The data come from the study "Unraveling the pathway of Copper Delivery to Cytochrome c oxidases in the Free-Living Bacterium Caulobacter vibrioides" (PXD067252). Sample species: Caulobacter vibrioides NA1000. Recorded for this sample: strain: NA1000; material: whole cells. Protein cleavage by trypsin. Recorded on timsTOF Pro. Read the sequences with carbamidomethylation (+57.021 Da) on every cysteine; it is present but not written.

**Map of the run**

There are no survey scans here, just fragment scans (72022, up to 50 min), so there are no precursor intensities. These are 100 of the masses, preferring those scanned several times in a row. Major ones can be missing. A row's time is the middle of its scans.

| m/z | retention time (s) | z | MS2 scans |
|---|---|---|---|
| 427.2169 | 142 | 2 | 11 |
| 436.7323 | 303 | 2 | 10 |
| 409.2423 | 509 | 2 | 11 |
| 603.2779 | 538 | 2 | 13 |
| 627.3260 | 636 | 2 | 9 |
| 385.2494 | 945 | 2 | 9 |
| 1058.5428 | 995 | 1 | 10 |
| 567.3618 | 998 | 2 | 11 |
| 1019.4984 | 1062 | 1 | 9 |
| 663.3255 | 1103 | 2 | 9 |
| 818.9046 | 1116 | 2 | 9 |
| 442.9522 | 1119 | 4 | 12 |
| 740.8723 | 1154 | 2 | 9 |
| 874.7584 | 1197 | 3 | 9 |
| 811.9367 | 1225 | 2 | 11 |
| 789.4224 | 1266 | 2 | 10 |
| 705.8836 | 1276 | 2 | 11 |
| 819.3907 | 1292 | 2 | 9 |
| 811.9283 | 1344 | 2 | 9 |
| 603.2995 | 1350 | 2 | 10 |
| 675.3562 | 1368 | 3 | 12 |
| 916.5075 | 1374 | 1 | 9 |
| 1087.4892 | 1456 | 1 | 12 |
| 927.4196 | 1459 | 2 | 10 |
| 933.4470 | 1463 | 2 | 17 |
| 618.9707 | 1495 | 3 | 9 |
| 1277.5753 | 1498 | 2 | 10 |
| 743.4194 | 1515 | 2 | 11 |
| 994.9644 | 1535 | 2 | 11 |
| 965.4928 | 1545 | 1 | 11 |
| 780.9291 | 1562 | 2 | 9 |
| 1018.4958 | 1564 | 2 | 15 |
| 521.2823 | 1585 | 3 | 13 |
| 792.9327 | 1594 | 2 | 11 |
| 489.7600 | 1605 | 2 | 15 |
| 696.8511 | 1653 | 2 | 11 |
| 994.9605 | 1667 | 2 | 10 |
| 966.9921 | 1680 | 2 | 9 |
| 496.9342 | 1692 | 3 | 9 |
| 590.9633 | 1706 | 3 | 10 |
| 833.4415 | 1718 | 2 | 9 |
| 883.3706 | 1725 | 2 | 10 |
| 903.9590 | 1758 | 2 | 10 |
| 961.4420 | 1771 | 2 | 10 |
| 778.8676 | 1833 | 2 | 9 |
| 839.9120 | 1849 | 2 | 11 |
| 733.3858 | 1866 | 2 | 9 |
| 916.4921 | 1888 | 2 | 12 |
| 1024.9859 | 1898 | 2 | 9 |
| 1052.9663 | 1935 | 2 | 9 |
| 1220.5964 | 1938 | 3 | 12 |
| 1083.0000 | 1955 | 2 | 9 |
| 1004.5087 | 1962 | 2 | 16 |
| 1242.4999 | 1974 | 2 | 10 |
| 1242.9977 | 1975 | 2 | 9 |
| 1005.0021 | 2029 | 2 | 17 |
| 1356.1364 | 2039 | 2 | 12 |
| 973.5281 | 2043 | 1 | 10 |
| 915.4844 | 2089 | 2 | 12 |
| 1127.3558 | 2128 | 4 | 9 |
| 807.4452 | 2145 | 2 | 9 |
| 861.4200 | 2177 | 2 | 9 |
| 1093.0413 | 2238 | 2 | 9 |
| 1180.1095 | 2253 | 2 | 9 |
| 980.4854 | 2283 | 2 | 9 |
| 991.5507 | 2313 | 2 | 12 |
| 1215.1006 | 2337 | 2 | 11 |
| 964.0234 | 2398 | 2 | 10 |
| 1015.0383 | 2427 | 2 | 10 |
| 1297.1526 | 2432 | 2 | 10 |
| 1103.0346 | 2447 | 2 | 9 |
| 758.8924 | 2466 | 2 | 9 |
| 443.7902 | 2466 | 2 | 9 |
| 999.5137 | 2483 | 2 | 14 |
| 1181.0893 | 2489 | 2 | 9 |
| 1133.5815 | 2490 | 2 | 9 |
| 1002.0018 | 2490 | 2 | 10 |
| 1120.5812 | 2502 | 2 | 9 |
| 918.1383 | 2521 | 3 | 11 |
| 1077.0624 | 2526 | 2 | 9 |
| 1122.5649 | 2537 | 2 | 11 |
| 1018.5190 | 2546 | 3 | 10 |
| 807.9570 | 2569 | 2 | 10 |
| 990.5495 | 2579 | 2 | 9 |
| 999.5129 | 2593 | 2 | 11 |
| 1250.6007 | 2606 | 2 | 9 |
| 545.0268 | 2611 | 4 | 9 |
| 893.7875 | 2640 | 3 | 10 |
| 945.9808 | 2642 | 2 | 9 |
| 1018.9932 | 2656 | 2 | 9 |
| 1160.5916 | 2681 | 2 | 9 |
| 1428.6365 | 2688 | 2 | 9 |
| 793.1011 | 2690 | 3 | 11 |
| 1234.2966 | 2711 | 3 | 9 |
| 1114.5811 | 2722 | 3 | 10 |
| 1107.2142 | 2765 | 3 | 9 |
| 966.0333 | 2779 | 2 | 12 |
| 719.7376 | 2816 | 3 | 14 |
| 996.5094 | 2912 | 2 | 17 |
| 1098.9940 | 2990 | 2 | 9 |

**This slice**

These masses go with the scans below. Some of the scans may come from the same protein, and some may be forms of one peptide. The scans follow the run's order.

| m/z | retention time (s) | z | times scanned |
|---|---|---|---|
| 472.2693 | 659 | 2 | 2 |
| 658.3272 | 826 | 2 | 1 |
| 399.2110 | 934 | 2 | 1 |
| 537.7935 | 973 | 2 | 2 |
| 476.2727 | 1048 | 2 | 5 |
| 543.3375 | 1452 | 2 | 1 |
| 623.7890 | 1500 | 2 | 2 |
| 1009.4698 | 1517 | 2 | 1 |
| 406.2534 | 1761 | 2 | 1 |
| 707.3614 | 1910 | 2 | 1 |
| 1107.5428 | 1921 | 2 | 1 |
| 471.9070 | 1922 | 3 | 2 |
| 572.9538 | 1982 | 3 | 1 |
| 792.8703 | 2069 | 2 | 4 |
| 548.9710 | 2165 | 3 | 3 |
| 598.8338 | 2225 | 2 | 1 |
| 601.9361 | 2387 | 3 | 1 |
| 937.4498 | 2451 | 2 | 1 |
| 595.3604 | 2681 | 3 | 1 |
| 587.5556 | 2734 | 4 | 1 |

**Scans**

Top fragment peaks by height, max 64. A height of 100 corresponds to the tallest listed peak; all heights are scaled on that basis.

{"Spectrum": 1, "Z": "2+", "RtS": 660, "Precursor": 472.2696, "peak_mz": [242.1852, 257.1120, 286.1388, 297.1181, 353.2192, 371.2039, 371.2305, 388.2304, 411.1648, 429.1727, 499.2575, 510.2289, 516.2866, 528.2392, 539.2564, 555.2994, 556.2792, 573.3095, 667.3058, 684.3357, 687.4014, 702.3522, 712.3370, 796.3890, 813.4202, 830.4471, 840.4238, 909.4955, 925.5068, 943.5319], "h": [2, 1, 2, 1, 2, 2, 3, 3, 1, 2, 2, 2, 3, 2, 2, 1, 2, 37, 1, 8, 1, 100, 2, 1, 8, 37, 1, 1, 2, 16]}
Assignments: {"388.2304": "y3 +NVR", "516.2866": "y4 +Q", "573.3095": "y5 +G", "702.3522": "y6 +E", "830.4471": "y7 +K", "242.1852": "b2 +LK", "371.2305": "b3 +E", "371.2039": "y3-17", "499.2575": "y4-17", "556.2792": "y5-17", "684.3357": "y6-18", "813.4202": "y7-17", "353.2192": "b3-18", "943.5319": "precursor", "429.1727": "int(EGQN)"}
Candidate peptides:
1) LKEGQNVR (high)
Source protein: Multicopper oxidase PcoA (CCNA_01015, A0A0H3C598)

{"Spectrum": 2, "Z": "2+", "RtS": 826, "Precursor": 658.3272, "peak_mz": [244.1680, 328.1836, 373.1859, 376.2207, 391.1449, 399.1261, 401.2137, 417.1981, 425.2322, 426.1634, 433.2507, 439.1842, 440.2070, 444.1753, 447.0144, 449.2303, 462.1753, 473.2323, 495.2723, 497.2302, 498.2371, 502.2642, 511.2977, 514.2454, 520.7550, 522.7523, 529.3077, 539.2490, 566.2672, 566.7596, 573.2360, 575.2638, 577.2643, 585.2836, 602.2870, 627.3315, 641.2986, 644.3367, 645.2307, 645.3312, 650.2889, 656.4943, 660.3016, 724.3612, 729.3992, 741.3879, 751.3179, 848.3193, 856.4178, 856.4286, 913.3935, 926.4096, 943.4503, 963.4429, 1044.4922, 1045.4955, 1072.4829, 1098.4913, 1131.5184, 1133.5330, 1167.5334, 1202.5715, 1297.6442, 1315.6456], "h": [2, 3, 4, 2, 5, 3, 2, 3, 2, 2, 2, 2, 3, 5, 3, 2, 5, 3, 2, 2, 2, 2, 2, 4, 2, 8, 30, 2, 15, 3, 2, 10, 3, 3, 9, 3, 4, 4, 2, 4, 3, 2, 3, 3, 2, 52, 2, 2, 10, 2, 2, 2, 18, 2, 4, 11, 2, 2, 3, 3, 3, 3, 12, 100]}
Assignments: {"244.1680": "y2 +PK", "529.3077": "y4 +ER", "644.3367": "y5 +D", "741.3879": "y6 +P", "856.4178": "y7 +D", "943.4503": "y8 +S", "1044.4922": "y9 +T", "522.7523": "y9(2+)", "1131.5184": "y10 +S", "566.2672": "y10(2+)", "1202.5715": "y11 +A", "575.2638": "b6", "1072.4829": "b10", "585.2836": "b11(2+) +P", "511.2977": "y4-18", "724.3612": "y6-17", "926.4096": "y8-17", "514.2454": "y9-17(2+)", "1315.6456": "precursor", "391.1449": "int(STSD)"}
Candidate peptides:
1) LASTSDPDERPK (high)
Source protein: Acylamino-acid-releasing enzyme (CCNA_03839, A0A0H3CEH6)

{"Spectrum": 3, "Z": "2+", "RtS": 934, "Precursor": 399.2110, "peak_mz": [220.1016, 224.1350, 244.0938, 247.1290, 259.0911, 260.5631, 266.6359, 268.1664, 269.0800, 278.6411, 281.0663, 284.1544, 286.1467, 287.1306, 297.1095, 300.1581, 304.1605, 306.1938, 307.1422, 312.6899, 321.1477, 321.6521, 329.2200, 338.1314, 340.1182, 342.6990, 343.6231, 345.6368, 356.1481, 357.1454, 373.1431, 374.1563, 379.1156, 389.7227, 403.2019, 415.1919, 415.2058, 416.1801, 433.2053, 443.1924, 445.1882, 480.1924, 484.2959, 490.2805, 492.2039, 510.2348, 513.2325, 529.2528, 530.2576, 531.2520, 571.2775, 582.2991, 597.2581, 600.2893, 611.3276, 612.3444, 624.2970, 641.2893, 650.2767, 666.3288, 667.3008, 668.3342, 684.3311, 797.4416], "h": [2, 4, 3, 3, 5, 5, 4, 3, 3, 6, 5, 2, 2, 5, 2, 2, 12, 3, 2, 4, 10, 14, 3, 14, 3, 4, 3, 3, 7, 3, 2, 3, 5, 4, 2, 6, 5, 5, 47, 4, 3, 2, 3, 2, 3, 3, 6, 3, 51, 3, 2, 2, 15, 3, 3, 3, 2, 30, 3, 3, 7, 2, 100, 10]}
Assignments: {"304.1605": "y2 +ER", "433.2053": "y3 +E", "530.2576": "y4 +P", "684.3311": "y6 +AT[-18.0106]", "268.1664": "b3 +IAT[-18.0106]", "415.1919": "y3-18", "416.1801": "y3-17", "513.2325": "y4-17", "667.3008": "y6-17", "259.0911": "int(EE)", "356.1481": "int(PEE)"}
Candidate peptides:
1) IAT[-18.0106]PEER (fairly high)
Source protein: Aspartyl/glutamyl-tRNA(Asn/Gln) amidotransferase subunit C (gatC, B8GZJ6)

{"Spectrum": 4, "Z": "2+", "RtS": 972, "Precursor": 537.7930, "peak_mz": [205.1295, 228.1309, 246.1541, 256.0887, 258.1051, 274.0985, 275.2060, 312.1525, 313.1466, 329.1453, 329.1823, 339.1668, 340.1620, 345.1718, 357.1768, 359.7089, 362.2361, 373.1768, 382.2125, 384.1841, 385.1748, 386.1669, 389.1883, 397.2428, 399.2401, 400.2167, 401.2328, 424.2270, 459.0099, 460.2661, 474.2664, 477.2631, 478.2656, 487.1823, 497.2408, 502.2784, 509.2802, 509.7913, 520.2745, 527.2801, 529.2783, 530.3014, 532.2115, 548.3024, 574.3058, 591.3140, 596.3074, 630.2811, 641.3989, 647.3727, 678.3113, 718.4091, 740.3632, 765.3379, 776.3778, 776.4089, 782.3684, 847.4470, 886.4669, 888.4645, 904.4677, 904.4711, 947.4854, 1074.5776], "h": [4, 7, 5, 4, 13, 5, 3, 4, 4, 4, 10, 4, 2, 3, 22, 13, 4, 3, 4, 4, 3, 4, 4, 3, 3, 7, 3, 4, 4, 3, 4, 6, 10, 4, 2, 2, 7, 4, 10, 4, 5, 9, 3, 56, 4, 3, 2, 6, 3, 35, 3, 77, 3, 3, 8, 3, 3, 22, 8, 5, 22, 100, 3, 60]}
Assignments: {"275.2060": "y2 +KK", "362.2361": "y3 +S", "477.2631": "y4 +D", "548.3024": "y5 +A", "647.3727": "y6 +V", "718.4091": "y7 +A", "359.7089": "y7(2+)", "847.4470": "y8 +E", "424.2270": "y8(2+)", "904.4711": "y9 +G", "509.2802": "y10(2+) +I", "228.1309": "b3 +GIG", "357.1768": "b4 +E", "527.2801": "b6 +AV", "886.4669": "y9-18", "339.1668": "b4-18", "782.3684": "b9-18", "329.1823": "a4", "529.2783": "precursor-17(2+)", "1074.5776": "precursor", "258.1051": "int(GEA)"}
Candidate peptides:
1) GIGEAVADSKK (high)
Source protein: Large ribosomal subunit protein uL5 (rplE, B8H4E6)

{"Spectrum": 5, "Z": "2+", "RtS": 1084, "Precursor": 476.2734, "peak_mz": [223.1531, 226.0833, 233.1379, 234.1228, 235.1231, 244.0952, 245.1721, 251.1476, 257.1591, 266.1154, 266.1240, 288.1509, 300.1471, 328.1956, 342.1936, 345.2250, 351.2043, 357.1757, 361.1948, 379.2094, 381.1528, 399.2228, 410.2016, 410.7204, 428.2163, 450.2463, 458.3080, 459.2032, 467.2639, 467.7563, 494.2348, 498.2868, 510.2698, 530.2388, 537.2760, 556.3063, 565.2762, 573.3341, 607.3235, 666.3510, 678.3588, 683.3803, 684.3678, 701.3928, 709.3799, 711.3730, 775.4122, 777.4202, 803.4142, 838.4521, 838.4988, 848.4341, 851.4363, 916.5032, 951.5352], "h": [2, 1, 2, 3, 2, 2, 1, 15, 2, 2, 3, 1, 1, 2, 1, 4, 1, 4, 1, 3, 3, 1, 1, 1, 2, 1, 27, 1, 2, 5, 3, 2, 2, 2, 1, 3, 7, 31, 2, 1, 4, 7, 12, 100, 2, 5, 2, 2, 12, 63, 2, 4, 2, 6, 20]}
Assignments: {"345.2250": "y3 +GLR", "458.3080": "y4 +I", "701.3928": "y7 +GDA", "351.2043": "y7(2+)", "838.4521": "y8 +H", "251.1476": "b2 +LH", "494.2348": "b5 +GDA", "607.3235": "b6 +I", "777.4202": "b8 +GL", "328.1956": "y3-17", "683.3803": "y7-18", "684.3678": "y7-17", "342.1936": "y7-18(2+)", "410.7204": "y8-18(2+)", "233.1379": "b2-18", "223.1531": "a2", "467.2639": "precursor-18(2+)", "467.7563": "precursor-17(2+)", "951.5352": "precursor", "357.1757": "int(GDAI)", "381.1528": "int(HGDA)"}
Candidate peptides:
1) LHGDAIGLR (medium)

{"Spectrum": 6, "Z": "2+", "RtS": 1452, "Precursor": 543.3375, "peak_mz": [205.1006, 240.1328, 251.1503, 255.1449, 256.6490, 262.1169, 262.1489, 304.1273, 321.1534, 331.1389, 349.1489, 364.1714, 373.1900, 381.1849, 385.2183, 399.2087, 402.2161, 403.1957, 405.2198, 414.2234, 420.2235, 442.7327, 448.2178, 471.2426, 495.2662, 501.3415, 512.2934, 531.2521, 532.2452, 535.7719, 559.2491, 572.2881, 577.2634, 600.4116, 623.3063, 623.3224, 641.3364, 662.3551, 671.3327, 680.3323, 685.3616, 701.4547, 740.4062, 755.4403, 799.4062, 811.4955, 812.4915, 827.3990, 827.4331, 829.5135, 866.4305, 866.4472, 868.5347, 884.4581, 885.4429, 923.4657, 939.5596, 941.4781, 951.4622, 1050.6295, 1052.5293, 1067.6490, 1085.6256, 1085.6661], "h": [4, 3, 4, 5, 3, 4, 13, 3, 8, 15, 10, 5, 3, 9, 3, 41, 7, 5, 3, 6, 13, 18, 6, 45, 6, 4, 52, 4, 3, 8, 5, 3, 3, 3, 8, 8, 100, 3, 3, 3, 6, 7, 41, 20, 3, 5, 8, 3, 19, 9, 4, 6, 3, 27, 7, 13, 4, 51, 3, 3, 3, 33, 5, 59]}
Assignments: {"501.3415": "y5", "600.4116": "y6 +V", "701.4547": "y7 +T", "829.5135": "y8 +Q", "385.2183": "b3 +QKQ", "939.5596": "b9", "811.4955": "y8-18", "812.4915": "y8-17", "240.1328": "b2-17", "1085.6661": "precursor"}
Candidate peptides:
1) QKQTVAGLLK (fairly high)
Source protein: Multicopper oxidase PcoA (CCNA_01015, A0A0H3C598)

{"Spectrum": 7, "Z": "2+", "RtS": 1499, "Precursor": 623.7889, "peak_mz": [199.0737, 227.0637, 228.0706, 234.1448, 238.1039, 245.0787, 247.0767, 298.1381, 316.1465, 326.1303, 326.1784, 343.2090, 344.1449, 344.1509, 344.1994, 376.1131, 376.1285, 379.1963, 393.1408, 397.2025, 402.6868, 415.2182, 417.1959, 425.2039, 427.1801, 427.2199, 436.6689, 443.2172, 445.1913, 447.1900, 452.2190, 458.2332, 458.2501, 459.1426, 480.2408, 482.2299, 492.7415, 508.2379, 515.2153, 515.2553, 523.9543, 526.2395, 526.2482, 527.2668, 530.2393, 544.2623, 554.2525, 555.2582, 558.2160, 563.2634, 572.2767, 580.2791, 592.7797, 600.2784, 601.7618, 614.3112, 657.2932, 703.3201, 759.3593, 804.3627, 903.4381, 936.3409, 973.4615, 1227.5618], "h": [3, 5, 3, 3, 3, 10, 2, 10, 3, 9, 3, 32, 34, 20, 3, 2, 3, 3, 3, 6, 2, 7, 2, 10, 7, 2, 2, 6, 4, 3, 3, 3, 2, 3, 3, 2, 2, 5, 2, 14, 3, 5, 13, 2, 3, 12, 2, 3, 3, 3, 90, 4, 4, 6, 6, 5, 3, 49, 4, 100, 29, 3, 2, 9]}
Assignments: {"343.2090": "y3 +PAR", "458.2332": "y4 +D", "515.2553": "y5 +G", "572.2767": "y6 +G", "703.3201": "y7 +M", "804.3627": "y8 +T", "402.6868": "y8(2+)", "903.4381": "y9 +V", "452.2190": "y9(2+)", "245.0787": "b2 +ED", "344.1449": "b3 +V", "443.2172": "b4 +V", "544.2623": "b5 +T", "326.1784": "y3-17", "555.2582": "y6-17", "492.7415": "y10-18(2+)", "227.0637": "b2-18", "326.1303": "b3-18", "425.2039": "b4-18", "526.2482": "b5-18", "657.2932": "b6-18", "316.1465": "a3", "415.2182": "a4"}
Candidate peptides:
1) EDVVTMGGDPAR (high)
Source protein: Aspartyl/glutamyl-tRNA(Asn/Gln) amidotransferase subunit C (gatC, B8GZJ6)

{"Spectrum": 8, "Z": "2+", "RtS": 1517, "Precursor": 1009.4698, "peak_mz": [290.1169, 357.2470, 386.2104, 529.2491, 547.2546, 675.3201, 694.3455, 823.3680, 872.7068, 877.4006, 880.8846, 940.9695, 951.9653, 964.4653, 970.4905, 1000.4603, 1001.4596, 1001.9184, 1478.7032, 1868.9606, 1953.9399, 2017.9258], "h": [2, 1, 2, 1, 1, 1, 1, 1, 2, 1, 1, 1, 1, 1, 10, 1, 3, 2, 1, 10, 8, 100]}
Assignments: {"357.2470": "y3 +IPK", "290.1169": "b3 +AAM[+15.9949]", "547.2546": "b5 +KE", "675.3201": "b6 +Q", "529.2491": "b5-18", "1000.4603": "precursor-18(2+)", "2017.9258": "precursor"}
Candidate peptides:
1) AAM[+15.9949]KEQFGYTNEM[+15.9949]QIPK (fairly high)
Source protein: Large ribosomal subunit protein uL5 (rplE, B8H4E6)

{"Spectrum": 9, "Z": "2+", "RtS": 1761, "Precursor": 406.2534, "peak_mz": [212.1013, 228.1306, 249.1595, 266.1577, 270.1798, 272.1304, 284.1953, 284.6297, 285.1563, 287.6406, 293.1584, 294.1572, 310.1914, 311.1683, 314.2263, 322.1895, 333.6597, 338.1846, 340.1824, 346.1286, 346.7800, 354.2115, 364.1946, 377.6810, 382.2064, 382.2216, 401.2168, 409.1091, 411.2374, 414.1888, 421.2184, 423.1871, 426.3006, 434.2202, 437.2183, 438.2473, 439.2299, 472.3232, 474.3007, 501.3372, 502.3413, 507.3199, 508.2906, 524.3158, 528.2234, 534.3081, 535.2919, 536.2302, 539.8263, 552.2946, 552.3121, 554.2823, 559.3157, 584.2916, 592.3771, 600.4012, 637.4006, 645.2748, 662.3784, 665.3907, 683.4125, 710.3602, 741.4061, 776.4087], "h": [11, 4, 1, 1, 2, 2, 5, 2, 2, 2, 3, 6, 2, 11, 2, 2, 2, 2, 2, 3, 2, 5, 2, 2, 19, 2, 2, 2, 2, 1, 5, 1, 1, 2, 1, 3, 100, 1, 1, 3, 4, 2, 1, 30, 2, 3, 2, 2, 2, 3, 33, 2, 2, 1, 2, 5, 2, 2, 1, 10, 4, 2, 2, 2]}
Compared with scan 6, this peptide measures about 274.17 Da lighter. Shared peaks include that scan's y5 and y6. Shifted by that mass: that scan's b9 to 665.3907 (b7 here).
Assignments: {"501.3372": "y5", "600.4012": "y6 +V", "212.1013": "b2 +QT[-18.0106]", "311.1683": "b3 +V", "382.2064": "b4 +A", "439.2299": "b5 +G", "552.3121": "b6 +L", "665.3907": "b7 +L", "293.1584": "b3-18", "364.1946": "b4-18", "421.2184": "b5-18", "534.3081": "b6-18", "535.2919": "b6-17", "354.2115": "a4", "524.3158": "a6", "637.4006": "a7", "228.1306": "int(VAG)", "284.1953": "int(GLL)"}
Candidate peptides:
1) QT[-18.0106]VAGLLK (fairly high)
Source protein: Multicopper oxidase PcoA (CCNA_01015, A0A0H3C598)

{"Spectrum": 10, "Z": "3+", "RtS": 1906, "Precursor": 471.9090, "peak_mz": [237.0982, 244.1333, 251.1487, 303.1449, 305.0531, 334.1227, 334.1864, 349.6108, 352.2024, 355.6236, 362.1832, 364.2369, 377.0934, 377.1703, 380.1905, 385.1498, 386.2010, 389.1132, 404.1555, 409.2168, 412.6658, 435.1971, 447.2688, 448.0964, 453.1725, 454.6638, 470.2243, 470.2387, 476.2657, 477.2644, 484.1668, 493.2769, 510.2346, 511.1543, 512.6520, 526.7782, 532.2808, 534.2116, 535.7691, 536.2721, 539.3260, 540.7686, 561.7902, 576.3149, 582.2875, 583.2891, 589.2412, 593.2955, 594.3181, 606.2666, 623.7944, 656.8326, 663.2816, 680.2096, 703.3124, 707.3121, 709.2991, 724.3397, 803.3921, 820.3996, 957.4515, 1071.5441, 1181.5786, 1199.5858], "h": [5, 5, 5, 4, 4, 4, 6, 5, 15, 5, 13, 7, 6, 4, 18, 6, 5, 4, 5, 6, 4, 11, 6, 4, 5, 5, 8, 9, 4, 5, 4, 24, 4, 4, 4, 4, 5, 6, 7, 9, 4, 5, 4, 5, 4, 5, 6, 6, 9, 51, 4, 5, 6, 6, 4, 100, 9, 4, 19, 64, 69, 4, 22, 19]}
Assignments: {"435.1971": "y3 +MER", "606.2666": "y5 +GN", "707.3121": "y6 +T", "820.3996": "y7 +L", "957.4515": "y8 +H", "535.7691": "y9(2+) +I", "1199.5858": "y10 +E", "656.8326": "y11(2+) +I", "594.3181": "b5", "589.2412": "y5-17", "470.2243": "y8-18(2+)", "526.7782": "y9-18(2+)", "1181.5786": "y10-18", "576.3149": "b5-18", "251.1487": "int(IH)", "362.1832": "int(EIH-18)", "380.1905": "int(EIH)", "386.2010": "int(LTGN)", "404.1555": "int(TGNM)", "409.2168": "int(HLTG)", "493.2769": "int(IEIH)", "536.2721": "y9(2+) isotope"}
Candidate peptides:
1) TIEIHLTGNMER (high)
Source protein: Multicopper oxidase PcoA (CCNA_01015, A0A0H3C598)

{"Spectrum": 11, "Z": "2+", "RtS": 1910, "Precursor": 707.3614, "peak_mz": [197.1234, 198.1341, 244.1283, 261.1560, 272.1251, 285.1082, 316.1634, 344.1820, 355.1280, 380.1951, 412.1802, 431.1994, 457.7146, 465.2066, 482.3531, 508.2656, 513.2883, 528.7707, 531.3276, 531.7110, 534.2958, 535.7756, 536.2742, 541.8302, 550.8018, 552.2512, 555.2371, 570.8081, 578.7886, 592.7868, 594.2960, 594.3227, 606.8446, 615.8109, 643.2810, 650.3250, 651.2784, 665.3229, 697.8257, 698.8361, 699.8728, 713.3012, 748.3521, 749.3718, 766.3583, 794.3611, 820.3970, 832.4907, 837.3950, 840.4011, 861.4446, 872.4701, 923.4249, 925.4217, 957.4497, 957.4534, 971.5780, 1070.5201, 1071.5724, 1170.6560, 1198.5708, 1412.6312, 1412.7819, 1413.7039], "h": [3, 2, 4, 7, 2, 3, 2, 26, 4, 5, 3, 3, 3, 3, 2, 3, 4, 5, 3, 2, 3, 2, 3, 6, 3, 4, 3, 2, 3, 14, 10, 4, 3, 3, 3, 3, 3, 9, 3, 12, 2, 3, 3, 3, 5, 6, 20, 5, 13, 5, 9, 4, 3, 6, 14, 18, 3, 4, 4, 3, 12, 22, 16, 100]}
The same neutral mass as scan 10, in a different charge state and at about the same time. Shared peaks include scan 10's b5, y7, y8 and y9(2+).
Assignments: {"820.3970": "y7", "957.4534": "y8 +H", "535.7756": "y9(2+) +I", "344.1820": "b3 +TIE", "594.3227": "b5 +IH", "698.8361": "precursor-17(2+)", "1413.7039": "precursor", "536.2742": "y9(2+) isotope"}
Candidate peptides:
1) TIEIHLTGNMER (fairly high)
Source protein: Multicopper oxidase PcoA (CCNA_01015, A0A0H3C598)

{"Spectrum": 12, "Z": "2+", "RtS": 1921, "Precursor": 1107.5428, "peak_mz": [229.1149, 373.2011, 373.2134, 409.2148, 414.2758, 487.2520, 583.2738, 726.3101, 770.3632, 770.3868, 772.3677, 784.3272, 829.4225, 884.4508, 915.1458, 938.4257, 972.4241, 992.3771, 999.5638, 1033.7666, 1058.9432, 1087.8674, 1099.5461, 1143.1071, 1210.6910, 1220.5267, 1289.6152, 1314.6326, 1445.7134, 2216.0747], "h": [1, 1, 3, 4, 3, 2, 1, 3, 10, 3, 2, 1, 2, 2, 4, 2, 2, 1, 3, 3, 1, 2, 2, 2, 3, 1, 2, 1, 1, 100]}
Assignments: {"373.2134": "y3 +PEK", "487.2520": "y4 +N", "770.3632": "y7 +PAD", "1210.6910": "y11", "229.1149": "b2 +ID", "583.2738": "b5-17"}
Candidate peptides:
1) IDENKDDSSITIIPADNPEK (fairly high)
Source protein: Acylamino-acid-releasing enzyme (CCNA_03839, A0A0H3CEH6)

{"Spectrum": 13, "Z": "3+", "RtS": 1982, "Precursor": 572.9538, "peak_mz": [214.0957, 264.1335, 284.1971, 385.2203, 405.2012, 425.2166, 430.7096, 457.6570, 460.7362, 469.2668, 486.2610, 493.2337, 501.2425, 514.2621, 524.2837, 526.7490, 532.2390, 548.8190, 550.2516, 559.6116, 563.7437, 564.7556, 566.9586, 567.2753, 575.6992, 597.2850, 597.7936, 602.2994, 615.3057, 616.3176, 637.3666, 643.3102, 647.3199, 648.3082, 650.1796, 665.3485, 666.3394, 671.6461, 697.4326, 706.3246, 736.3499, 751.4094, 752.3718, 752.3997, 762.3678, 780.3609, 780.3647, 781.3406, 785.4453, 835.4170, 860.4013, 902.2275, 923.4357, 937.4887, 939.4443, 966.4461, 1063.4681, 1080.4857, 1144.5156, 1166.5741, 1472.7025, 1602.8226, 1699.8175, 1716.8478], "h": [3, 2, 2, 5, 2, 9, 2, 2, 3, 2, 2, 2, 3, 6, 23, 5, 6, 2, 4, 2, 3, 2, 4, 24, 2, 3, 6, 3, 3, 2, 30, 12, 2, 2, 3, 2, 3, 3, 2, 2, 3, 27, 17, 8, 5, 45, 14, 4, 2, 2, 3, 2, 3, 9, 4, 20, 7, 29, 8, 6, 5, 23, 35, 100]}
Assignments: {"425.2166": "y3 +YSR", "524.2837": "y4 +V", "637.3666": "y5 +L", "751.4094": "y6 +N", "937.4887": "y7 +W", "602.2994": "y9(2+) +EH", "385.2203": "b3 +DLR", "514.2621": "b4 +E", "643.3102": "b5 +E", "780.3647": "b6 +H", "966.4461": "b7 +W", "1080.4857": "b8 +N", "597.2850": "b9(2+) +L", "460.7362": "y7-17(2+)", "1063.4681": "b8-17", "532.2390": "b8-17(2+)", "615.3057": "a5", "752.3718": "a6", "567.2753": "precursor-17(3+)", "1716.8478": "precursor"}
Candidate peptides:
1) DLREEHWNLVYSR (high)
Source protein: Acylamino-acid-releasing enzyme (CCNA_03839, A0A0H3CEH6)

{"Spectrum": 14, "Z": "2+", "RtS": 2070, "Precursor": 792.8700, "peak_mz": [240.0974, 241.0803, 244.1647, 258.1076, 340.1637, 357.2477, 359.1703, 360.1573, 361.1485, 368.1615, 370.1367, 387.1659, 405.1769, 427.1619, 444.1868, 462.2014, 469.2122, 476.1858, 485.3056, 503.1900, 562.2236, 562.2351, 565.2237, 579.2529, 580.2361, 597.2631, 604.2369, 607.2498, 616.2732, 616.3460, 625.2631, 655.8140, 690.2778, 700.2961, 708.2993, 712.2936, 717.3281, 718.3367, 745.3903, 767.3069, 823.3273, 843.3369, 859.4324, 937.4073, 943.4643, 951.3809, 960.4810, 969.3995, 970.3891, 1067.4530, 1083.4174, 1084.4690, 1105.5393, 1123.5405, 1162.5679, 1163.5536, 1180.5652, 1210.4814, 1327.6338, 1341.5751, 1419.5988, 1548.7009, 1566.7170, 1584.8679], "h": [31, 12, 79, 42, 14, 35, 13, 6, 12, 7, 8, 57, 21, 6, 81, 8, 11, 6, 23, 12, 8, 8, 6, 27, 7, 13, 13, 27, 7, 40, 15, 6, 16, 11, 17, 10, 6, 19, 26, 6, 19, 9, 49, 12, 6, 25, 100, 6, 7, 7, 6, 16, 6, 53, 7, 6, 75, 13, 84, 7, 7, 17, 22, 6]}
Assignments: {"244.1647": "y2 +PK", "357.2477": "y3 +I", "485.3056": "y4 +Q", "616.3460": "y5 +M", "745.3903": "y6 +E", "859.4324": "y7 +N", "960.4810": "y8 +T", "1123.5405": "y9 +Y", "1180.5652": "y10 +G", "1327.6338": "y11 +F", "258.1076": "b2 +EQ", "405.1769": "b3 +F", "462.2014": "b4 +G", "625.2631": "b5 +Y", "969.3995": "b8 +TNE", "1341.5751": "b11 +MQI", "943.4643": "y8-17", "1105.5393": "y9-18", "1162.5679": "y10-18", "655.8140": "y11-17(2+)", "240.0974": "b2-18", "241.0803": "b2-17", "387.1659": "b3-18", "444.1868": "b4-18", "607.2498": "b5-18", "708.2993": "b6-18", "823.3273": "b7-17", "951.3809": "b8-18", "1083.4174": "b9-17", "1210.4814": "b10-18", "597.2631": "a5", "368.1615": "int(FGY)", "503.1900": "int(NEMQ)"}
Candidate peptides:
1) EQFGYTNEMQIPK (high)
Source protein: Large ribosomal subunit protein uL5 (rplE, B8H4E6)

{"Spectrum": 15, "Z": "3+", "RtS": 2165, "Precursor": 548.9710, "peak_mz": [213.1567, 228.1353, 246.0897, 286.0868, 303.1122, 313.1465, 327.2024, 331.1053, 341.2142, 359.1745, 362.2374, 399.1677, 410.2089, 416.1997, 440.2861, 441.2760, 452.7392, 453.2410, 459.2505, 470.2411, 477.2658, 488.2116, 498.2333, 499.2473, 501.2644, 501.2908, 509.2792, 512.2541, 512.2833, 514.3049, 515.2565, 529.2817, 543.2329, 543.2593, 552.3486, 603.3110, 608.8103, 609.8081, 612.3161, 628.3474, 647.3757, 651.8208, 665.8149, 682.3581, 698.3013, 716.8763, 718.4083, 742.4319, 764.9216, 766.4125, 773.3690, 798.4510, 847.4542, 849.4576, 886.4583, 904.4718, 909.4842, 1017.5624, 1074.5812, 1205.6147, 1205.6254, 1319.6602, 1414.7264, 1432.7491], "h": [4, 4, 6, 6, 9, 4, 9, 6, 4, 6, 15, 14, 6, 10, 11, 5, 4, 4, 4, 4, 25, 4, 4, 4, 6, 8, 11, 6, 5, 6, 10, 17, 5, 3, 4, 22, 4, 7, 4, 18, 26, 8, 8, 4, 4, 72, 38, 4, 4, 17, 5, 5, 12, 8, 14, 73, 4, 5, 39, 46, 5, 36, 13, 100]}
Relative to scan 4, this peptide measures about 570.32 Da heavier. Recurring here: scan 4's y3, y4, y6, y7, y8, y9 and y10(2+). Shifted by that mass: that scan's b3 to 798.4510 (b8 here).
Assignments: {"362.2374": "y3 +SKK", "477.2658": "y4 +D", "647.3757": "y6 +VA", "718.4083": "y7 +A", "847.4542": "y8 +E", "904.4718": "y9 +G", "452.7392": "y9(2+)", "1017.5624": "y10 +I", "509.2792": "y10(2+)", "1074.5812": "y11 +G", "1205.6147": "y12 +M", "603.3110": "y12(2+)", "1319.6602": "y13 +N", "1432.7491": "y14 +L", "716.8763": "y14(2+)", "766.4125": "y15(2+) +V", "213.1567": "b2 +IV", "440.2861": "b4 +LN", "628.3474": "b6 +MG", "798.4510": "b8 +IG", "459.2505": "y4-18", "886.4583": "y9-18", "529.2817": "y11-17(2+)", "651.8208": "y13-17(2+)", "1414.7264": "y14-18", "909.4842": "b9-18", "228.1353": "int(LN)", "246.0897": "int(NM)", "303.1122": "int(NMG)", "327.2024": "int(VLN)", "359.1745": "int(LNM)", "453.2410": "y9(2+) isotope"}
Candidate peptides:
1) IVLNMGIGEAVADSKK (high)
Source protein: Large ribosomal subunit protein uL5 (rplE, B8H4E6)

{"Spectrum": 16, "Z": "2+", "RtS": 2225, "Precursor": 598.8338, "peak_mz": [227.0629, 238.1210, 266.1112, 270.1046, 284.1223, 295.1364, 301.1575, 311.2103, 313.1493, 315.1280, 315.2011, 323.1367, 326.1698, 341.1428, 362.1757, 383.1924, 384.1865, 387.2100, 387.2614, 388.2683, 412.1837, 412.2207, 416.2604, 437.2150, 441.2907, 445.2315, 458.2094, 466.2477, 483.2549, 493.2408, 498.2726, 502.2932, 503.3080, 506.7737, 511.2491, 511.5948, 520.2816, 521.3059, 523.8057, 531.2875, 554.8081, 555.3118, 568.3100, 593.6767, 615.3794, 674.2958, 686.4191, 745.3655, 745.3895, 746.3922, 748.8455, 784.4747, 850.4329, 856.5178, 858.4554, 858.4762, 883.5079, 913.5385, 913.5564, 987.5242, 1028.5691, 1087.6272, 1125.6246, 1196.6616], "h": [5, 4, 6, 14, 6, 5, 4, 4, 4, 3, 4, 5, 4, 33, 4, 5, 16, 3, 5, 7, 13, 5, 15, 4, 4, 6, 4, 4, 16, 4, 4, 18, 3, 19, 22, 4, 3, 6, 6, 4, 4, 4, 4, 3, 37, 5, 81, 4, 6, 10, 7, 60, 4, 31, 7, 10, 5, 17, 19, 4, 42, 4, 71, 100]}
Assignments: {"502.2932": "y4", "615.3794": "y5 +L", "686.4191": "y6 +A", "856.5178": "y8 +AV", "913.5385": "y9 +G", "1028.5691": "y10 +D", "1125.6246": "y11 +P", "284.1223": "b3 +APD", "341.1428": "b4 +G", "412.1837": "b5 +A", "511.2491": "b6 +V", "554.8081": "y11-17(2+)", "266.1112": "b3-18", "323.1367": "b4-18", "493.2408": "b6-18", "313.1493": "a4", "384.1865": "a5", "483.2549": "a6", "1196.6616": "precursor", "270.1046": "int(PDG)", "555.3118": "y11-17(2+) isotope"}
Candidate peptides:
1) APDGAVALDLVR (high)
Source protein: Two-component response regulator (CCNA_01208, A0A0H3C6S3)

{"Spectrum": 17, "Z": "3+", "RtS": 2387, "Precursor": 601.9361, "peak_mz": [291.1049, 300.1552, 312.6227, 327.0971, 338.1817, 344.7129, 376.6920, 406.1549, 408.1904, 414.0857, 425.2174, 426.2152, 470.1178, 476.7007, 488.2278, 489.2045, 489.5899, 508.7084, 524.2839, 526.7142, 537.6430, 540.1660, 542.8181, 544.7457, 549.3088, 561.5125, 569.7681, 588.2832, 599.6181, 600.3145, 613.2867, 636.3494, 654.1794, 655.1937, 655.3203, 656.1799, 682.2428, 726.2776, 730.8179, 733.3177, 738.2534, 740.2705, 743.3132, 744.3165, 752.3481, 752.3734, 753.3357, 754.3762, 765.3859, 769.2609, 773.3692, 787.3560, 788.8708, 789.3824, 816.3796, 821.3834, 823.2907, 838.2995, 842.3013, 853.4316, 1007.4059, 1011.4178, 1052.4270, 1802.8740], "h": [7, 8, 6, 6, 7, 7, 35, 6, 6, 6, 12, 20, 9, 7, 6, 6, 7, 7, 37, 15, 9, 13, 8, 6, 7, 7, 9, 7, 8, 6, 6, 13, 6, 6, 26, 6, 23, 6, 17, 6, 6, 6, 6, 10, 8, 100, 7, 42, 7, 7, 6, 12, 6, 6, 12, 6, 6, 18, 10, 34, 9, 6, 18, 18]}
Assignments: {"338.1817": "y2 +YR", "655.3203": "y5 +M[+15.9949]IG"}
Candidate peptides:
1) NAEGDPSAGWYM[+15.9949]IGYR as its M+1 isotope (low)
Source protein: Flagellar FliJ protein (fliJ, B8H364), if the peptide is right

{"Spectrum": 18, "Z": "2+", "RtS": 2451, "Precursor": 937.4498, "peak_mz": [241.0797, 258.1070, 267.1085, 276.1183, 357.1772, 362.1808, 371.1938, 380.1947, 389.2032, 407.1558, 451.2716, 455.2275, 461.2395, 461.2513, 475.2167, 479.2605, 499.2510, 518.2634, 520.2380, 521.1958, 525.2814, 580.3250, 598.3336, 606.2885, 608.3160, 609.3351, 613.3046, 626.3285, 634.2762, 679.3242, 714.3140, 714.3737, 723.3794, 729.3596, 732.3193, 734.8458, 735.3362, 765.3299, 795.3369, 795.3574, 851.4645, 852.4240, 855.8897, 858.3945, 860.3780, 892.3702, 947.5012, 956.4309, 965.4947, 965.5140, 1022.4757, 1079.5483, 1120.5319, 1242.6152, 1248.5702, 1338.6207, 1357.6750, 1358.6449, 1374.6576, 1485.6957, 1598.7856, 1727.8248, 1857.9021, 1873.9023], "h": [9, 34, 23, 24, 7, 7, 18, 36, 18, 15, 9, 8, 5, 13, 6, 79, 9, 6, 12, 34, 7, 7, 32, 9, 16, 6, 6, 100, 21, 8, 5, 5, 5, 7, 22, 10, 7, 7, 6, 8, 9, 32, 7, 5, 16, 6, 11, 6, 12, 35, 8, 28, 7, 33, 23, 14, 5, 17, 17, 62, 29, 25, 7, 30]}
Assignments: {"276.1183": "y2 +EQ", "389.2032": "y3 +I", "795.3574": "y6 +YDQ", "1022.4757": "y8 +IN", "1248.5702": "y10 +PE", "267.1085": "b2 +EH", "380.1947": "b3 +L", "479.2605": "b4 +V", "626.3285": "b5 +F", "723.3794": "b6 +P", "852.4240": "b7 +E", "965.5140": "b8 +I", "1079.5483": "b9 +N", "1242.6152": "b10 +Y", "679.3242": "b11(2+) +D", "1485.6957": "b12 +Q", "1598.7856": "b13 +I", "1727.8248": "b14 +E", "258.1070": "y2-18", "371.1938": "y3-18", "499.2510": "y4-18", "892.3702": "y7-17", "362.1808": "b3-18", "461.2513": "b4-18", "608.3160": "b5-18", "947.5012": "b8-18", "613.3046": "b10-17(2+)", "734.8458": "b12-17(2+)", "598.3336": "a5", "1873.9023": "precursor", "357.1772": "int(EIN)", "407.1558": "int(YDQ)", "520.2380": "int(EINY)", "521.1958": "int(NYDQ)", "732.3193": "int(PEINYD)"}
Candidate peptides:
1) EHLVFPEINYDQIEQ (high)
Source protein: Large ribosomal subunit protein uL5 (rplE, B8H4E6)

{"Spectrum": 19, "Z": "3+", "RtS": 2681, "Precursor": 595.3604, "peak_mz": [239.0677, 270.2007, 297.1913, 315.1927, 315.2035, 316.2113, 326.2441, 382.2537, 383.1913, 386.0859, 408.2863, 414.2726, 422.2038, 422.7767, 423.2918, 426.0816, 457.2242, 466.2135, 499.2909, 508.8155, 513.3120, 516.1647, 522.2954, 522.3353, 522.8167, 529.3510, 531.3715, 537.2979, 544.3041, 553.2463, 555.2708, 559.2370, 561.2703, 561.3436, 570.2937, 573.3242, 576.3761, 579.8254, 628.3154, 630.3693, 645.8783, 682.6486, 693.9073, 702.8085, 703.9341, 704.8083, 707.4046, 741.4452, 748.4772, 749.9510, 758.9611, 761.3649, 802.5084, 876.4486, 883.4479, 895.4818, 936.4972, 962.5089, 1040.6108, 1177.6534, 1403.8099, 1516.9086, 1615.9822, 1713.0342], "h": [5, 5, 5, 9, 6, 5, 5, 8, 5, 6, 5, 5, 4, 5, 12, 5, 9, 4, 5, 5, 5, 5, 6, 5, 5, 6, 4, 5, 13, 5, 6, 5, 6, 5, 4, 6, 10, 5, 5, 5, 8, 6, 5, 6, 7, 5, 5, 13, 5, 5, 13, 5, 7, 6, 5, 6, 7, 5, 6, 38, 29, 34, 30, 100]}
Assignments: {"315.2035": "y3 +APK", "414.2726": "y4 +V", "741.4452": "y7 +DVI", "1040.6108": "y10 +GLE", "1177.6534": "y11 +H", "645.8783": "y12(2+) +I", "1403.8099": "y13 +L", "1516.9086": "y14 +L", "758.9611": "y14(2+)", "1615.9822": "y15 +V", "1713.0342": "y16 +P", "579.8254": "b11(2+)", "297.1913": "y3-18", "693.9073": "y13-17(2+)", "749.9510": "y14-18(2+)", "513.3120": "b10-18(2+)", "326.2441": "int(VLL)"}
Candidate peptides:
1) APVLLIHGLEDVIVAPK (high)
Source protein: Acylamino-acid-releasing enzyme (CCNA_03839, A0A0H3CEH6)

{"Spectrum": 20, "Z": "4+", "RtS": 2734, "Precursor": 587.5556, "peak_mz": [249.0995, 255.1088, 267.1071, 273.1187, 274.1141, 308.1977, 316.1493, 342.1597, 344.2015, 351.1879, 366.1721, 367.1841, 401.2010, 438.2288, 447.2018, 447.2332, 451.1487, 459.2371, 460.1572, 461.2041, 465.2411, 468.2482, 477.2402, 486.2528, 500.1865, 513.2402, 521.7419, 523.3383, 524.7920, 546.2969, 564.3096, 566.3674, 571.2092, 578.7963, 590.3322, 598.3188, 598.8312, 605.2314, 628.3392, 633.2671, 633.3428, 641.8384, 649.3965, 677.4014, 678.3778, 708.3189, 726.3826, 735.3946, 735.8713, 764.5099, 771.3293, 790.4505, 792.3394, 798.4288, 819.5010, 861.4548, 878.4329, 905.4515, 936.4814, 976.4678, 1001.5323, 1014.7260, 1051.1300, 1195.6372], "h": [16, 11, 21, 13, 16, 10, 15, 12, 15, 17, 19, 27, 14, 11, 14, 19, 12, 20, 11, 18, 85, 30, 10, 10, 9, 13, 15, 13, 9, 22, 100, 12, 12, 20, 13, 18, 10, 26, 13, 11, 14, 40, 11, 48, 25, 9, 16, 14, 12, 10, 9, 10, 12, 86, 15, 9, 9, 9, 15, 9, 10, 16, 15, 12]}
Assignments: {"351.1879": "y5(2+)", "798.4288": "y6 +P", "468.2482": "y7(2+) +H", "524.7920": "y8(2+) +L", "1195.6372": "y9 +F", "598.3188": "y9(2+)", "641.8384": "y10(2+) +S", "267.1071": "b2 +EH", "366.1721": "b3 +V", "465.2411": "b4 +V", "564.3096": "b5 +V", "677.4014": "b6 +L", "459.2371": "y7-18(2+)", "249.0995": "b2-18", "447.2332": "b4-18", "546.2969": "b5-18", "861.4548": "b8-18", "649.3965": "a6", "316.1493": "int(LSD)"}
Candidate peptides:
1) EHVVVLSDWSFLHPHELFR (high)
Source protein: Multicopper oxidase PcoA (CCNA_01015, A0A0H3C598)

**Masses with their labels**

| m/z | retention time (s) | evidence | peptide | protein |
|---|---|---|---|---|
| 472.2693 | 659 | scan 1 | LKEGQNVR | Multicopper oxidase PcoA (A0A0H3C598) |
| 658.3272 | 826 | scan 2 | LASTSDPDERPK | Acylamino-acid-releasing enzyme (A0A0H3CEH6) |
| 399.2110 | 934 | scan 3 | IAT[-18.0106]PEER | gatC |
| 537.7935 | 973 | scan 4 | GIGEAVADSKK | rplE |
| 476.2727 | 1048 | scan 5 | LHGDAIGLR (uncertain) | - |
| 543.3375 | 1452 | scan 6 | QKQTVAGLLK | Multicopper oxidase PcoA (A0A0H3C598) |
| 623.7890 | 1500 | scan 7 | EDVVTMGGDPAR | gatC |
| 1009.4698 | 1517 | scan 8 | AAM[+15.9949]KEQFGYTNEM[+15.9949]QIPK | rplE |
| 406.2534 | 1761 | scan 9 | QT[-18.0106]VAGLLK | Multicopper oxidase PcoA (A0A0H3C598) |
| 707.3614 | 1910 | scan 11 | TIEIHLTGNMER | Multicopper oxidase PcoA (A0A0H3C598) |
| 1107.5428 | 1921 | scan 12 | IDENKDDSSITIIPADNPEK | Acylamino-acid-releasing enzyme (A0A0H3CEH6) |
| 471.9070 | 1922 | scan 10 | TIEIHLTGNMER | Multicopper oxidase PcoA (A0A0H3C598) |
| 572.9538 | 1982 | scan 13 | DLREEHWNLVYSR | Acylamino-acid-releasing enzyme (A0A0H3CEH6) |
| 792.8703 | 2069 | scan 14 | EQFGYTNEMQIPK | rplE |
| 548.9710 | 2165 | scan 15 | IVLNMGIGEAVADSKK | rplE |
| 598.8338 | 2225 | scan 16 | APDGAVALDLVR | Two-component response regulator (A0A0H3C6S3) |
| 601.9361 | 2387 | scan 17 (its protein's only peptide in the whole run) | NAEGDPSAGWYM[+15.9949]IGYR as its M+1 isotope (only a guess) | fliJ, if the peptide is right (rests on one peptide) |
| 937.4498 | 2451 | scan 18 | EHLVFPEINYDQIEQ | rplE |
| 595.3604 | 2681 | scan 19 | APVLLIHGLEDVIVAPK | Acylamino-acid-releasing enzyme (A0A0H3CEH6) |
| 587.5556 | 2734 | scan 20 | EHVVVLSDWSFLHPHELFR | Multicopper oxidase PcoA (A0A0H3C598) |

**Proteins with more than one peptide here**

- Scans 1, 6, 9, 10, 11 and 20: 5 peptides of Multicopper oxidase PcoA (CCNA_01015, A0A0H3C598). These scans cover residues 76-83, 169-187, 199-208 and 441-452 of its 561 residues.
- Scans 2, 12, 13 and 19: 4 peptides of Acylamino-acid-releasing enzyme (CCNA_03839, A0A0H3CEH6). These scans cover residues 61-80, 122-133, 601-617 and 645-657 of its 667 residues.
- Scans 3 and 7: 2 peptides of Aspartyl/glutamyl-tRNA(Asn/Gln) amidotransferase subunit C (gatC, B8GZJ6). These scans cover residues 17-23 and 64-75 of its 95 residues.
- Scans 4, 8, 14, 15 and 18: 5 peptides of Large ribosomal subunit protein uL5 (rplE, B8H4E6). These scans cover residues 20-36, 40-55 and 140-154 of its 185 residues.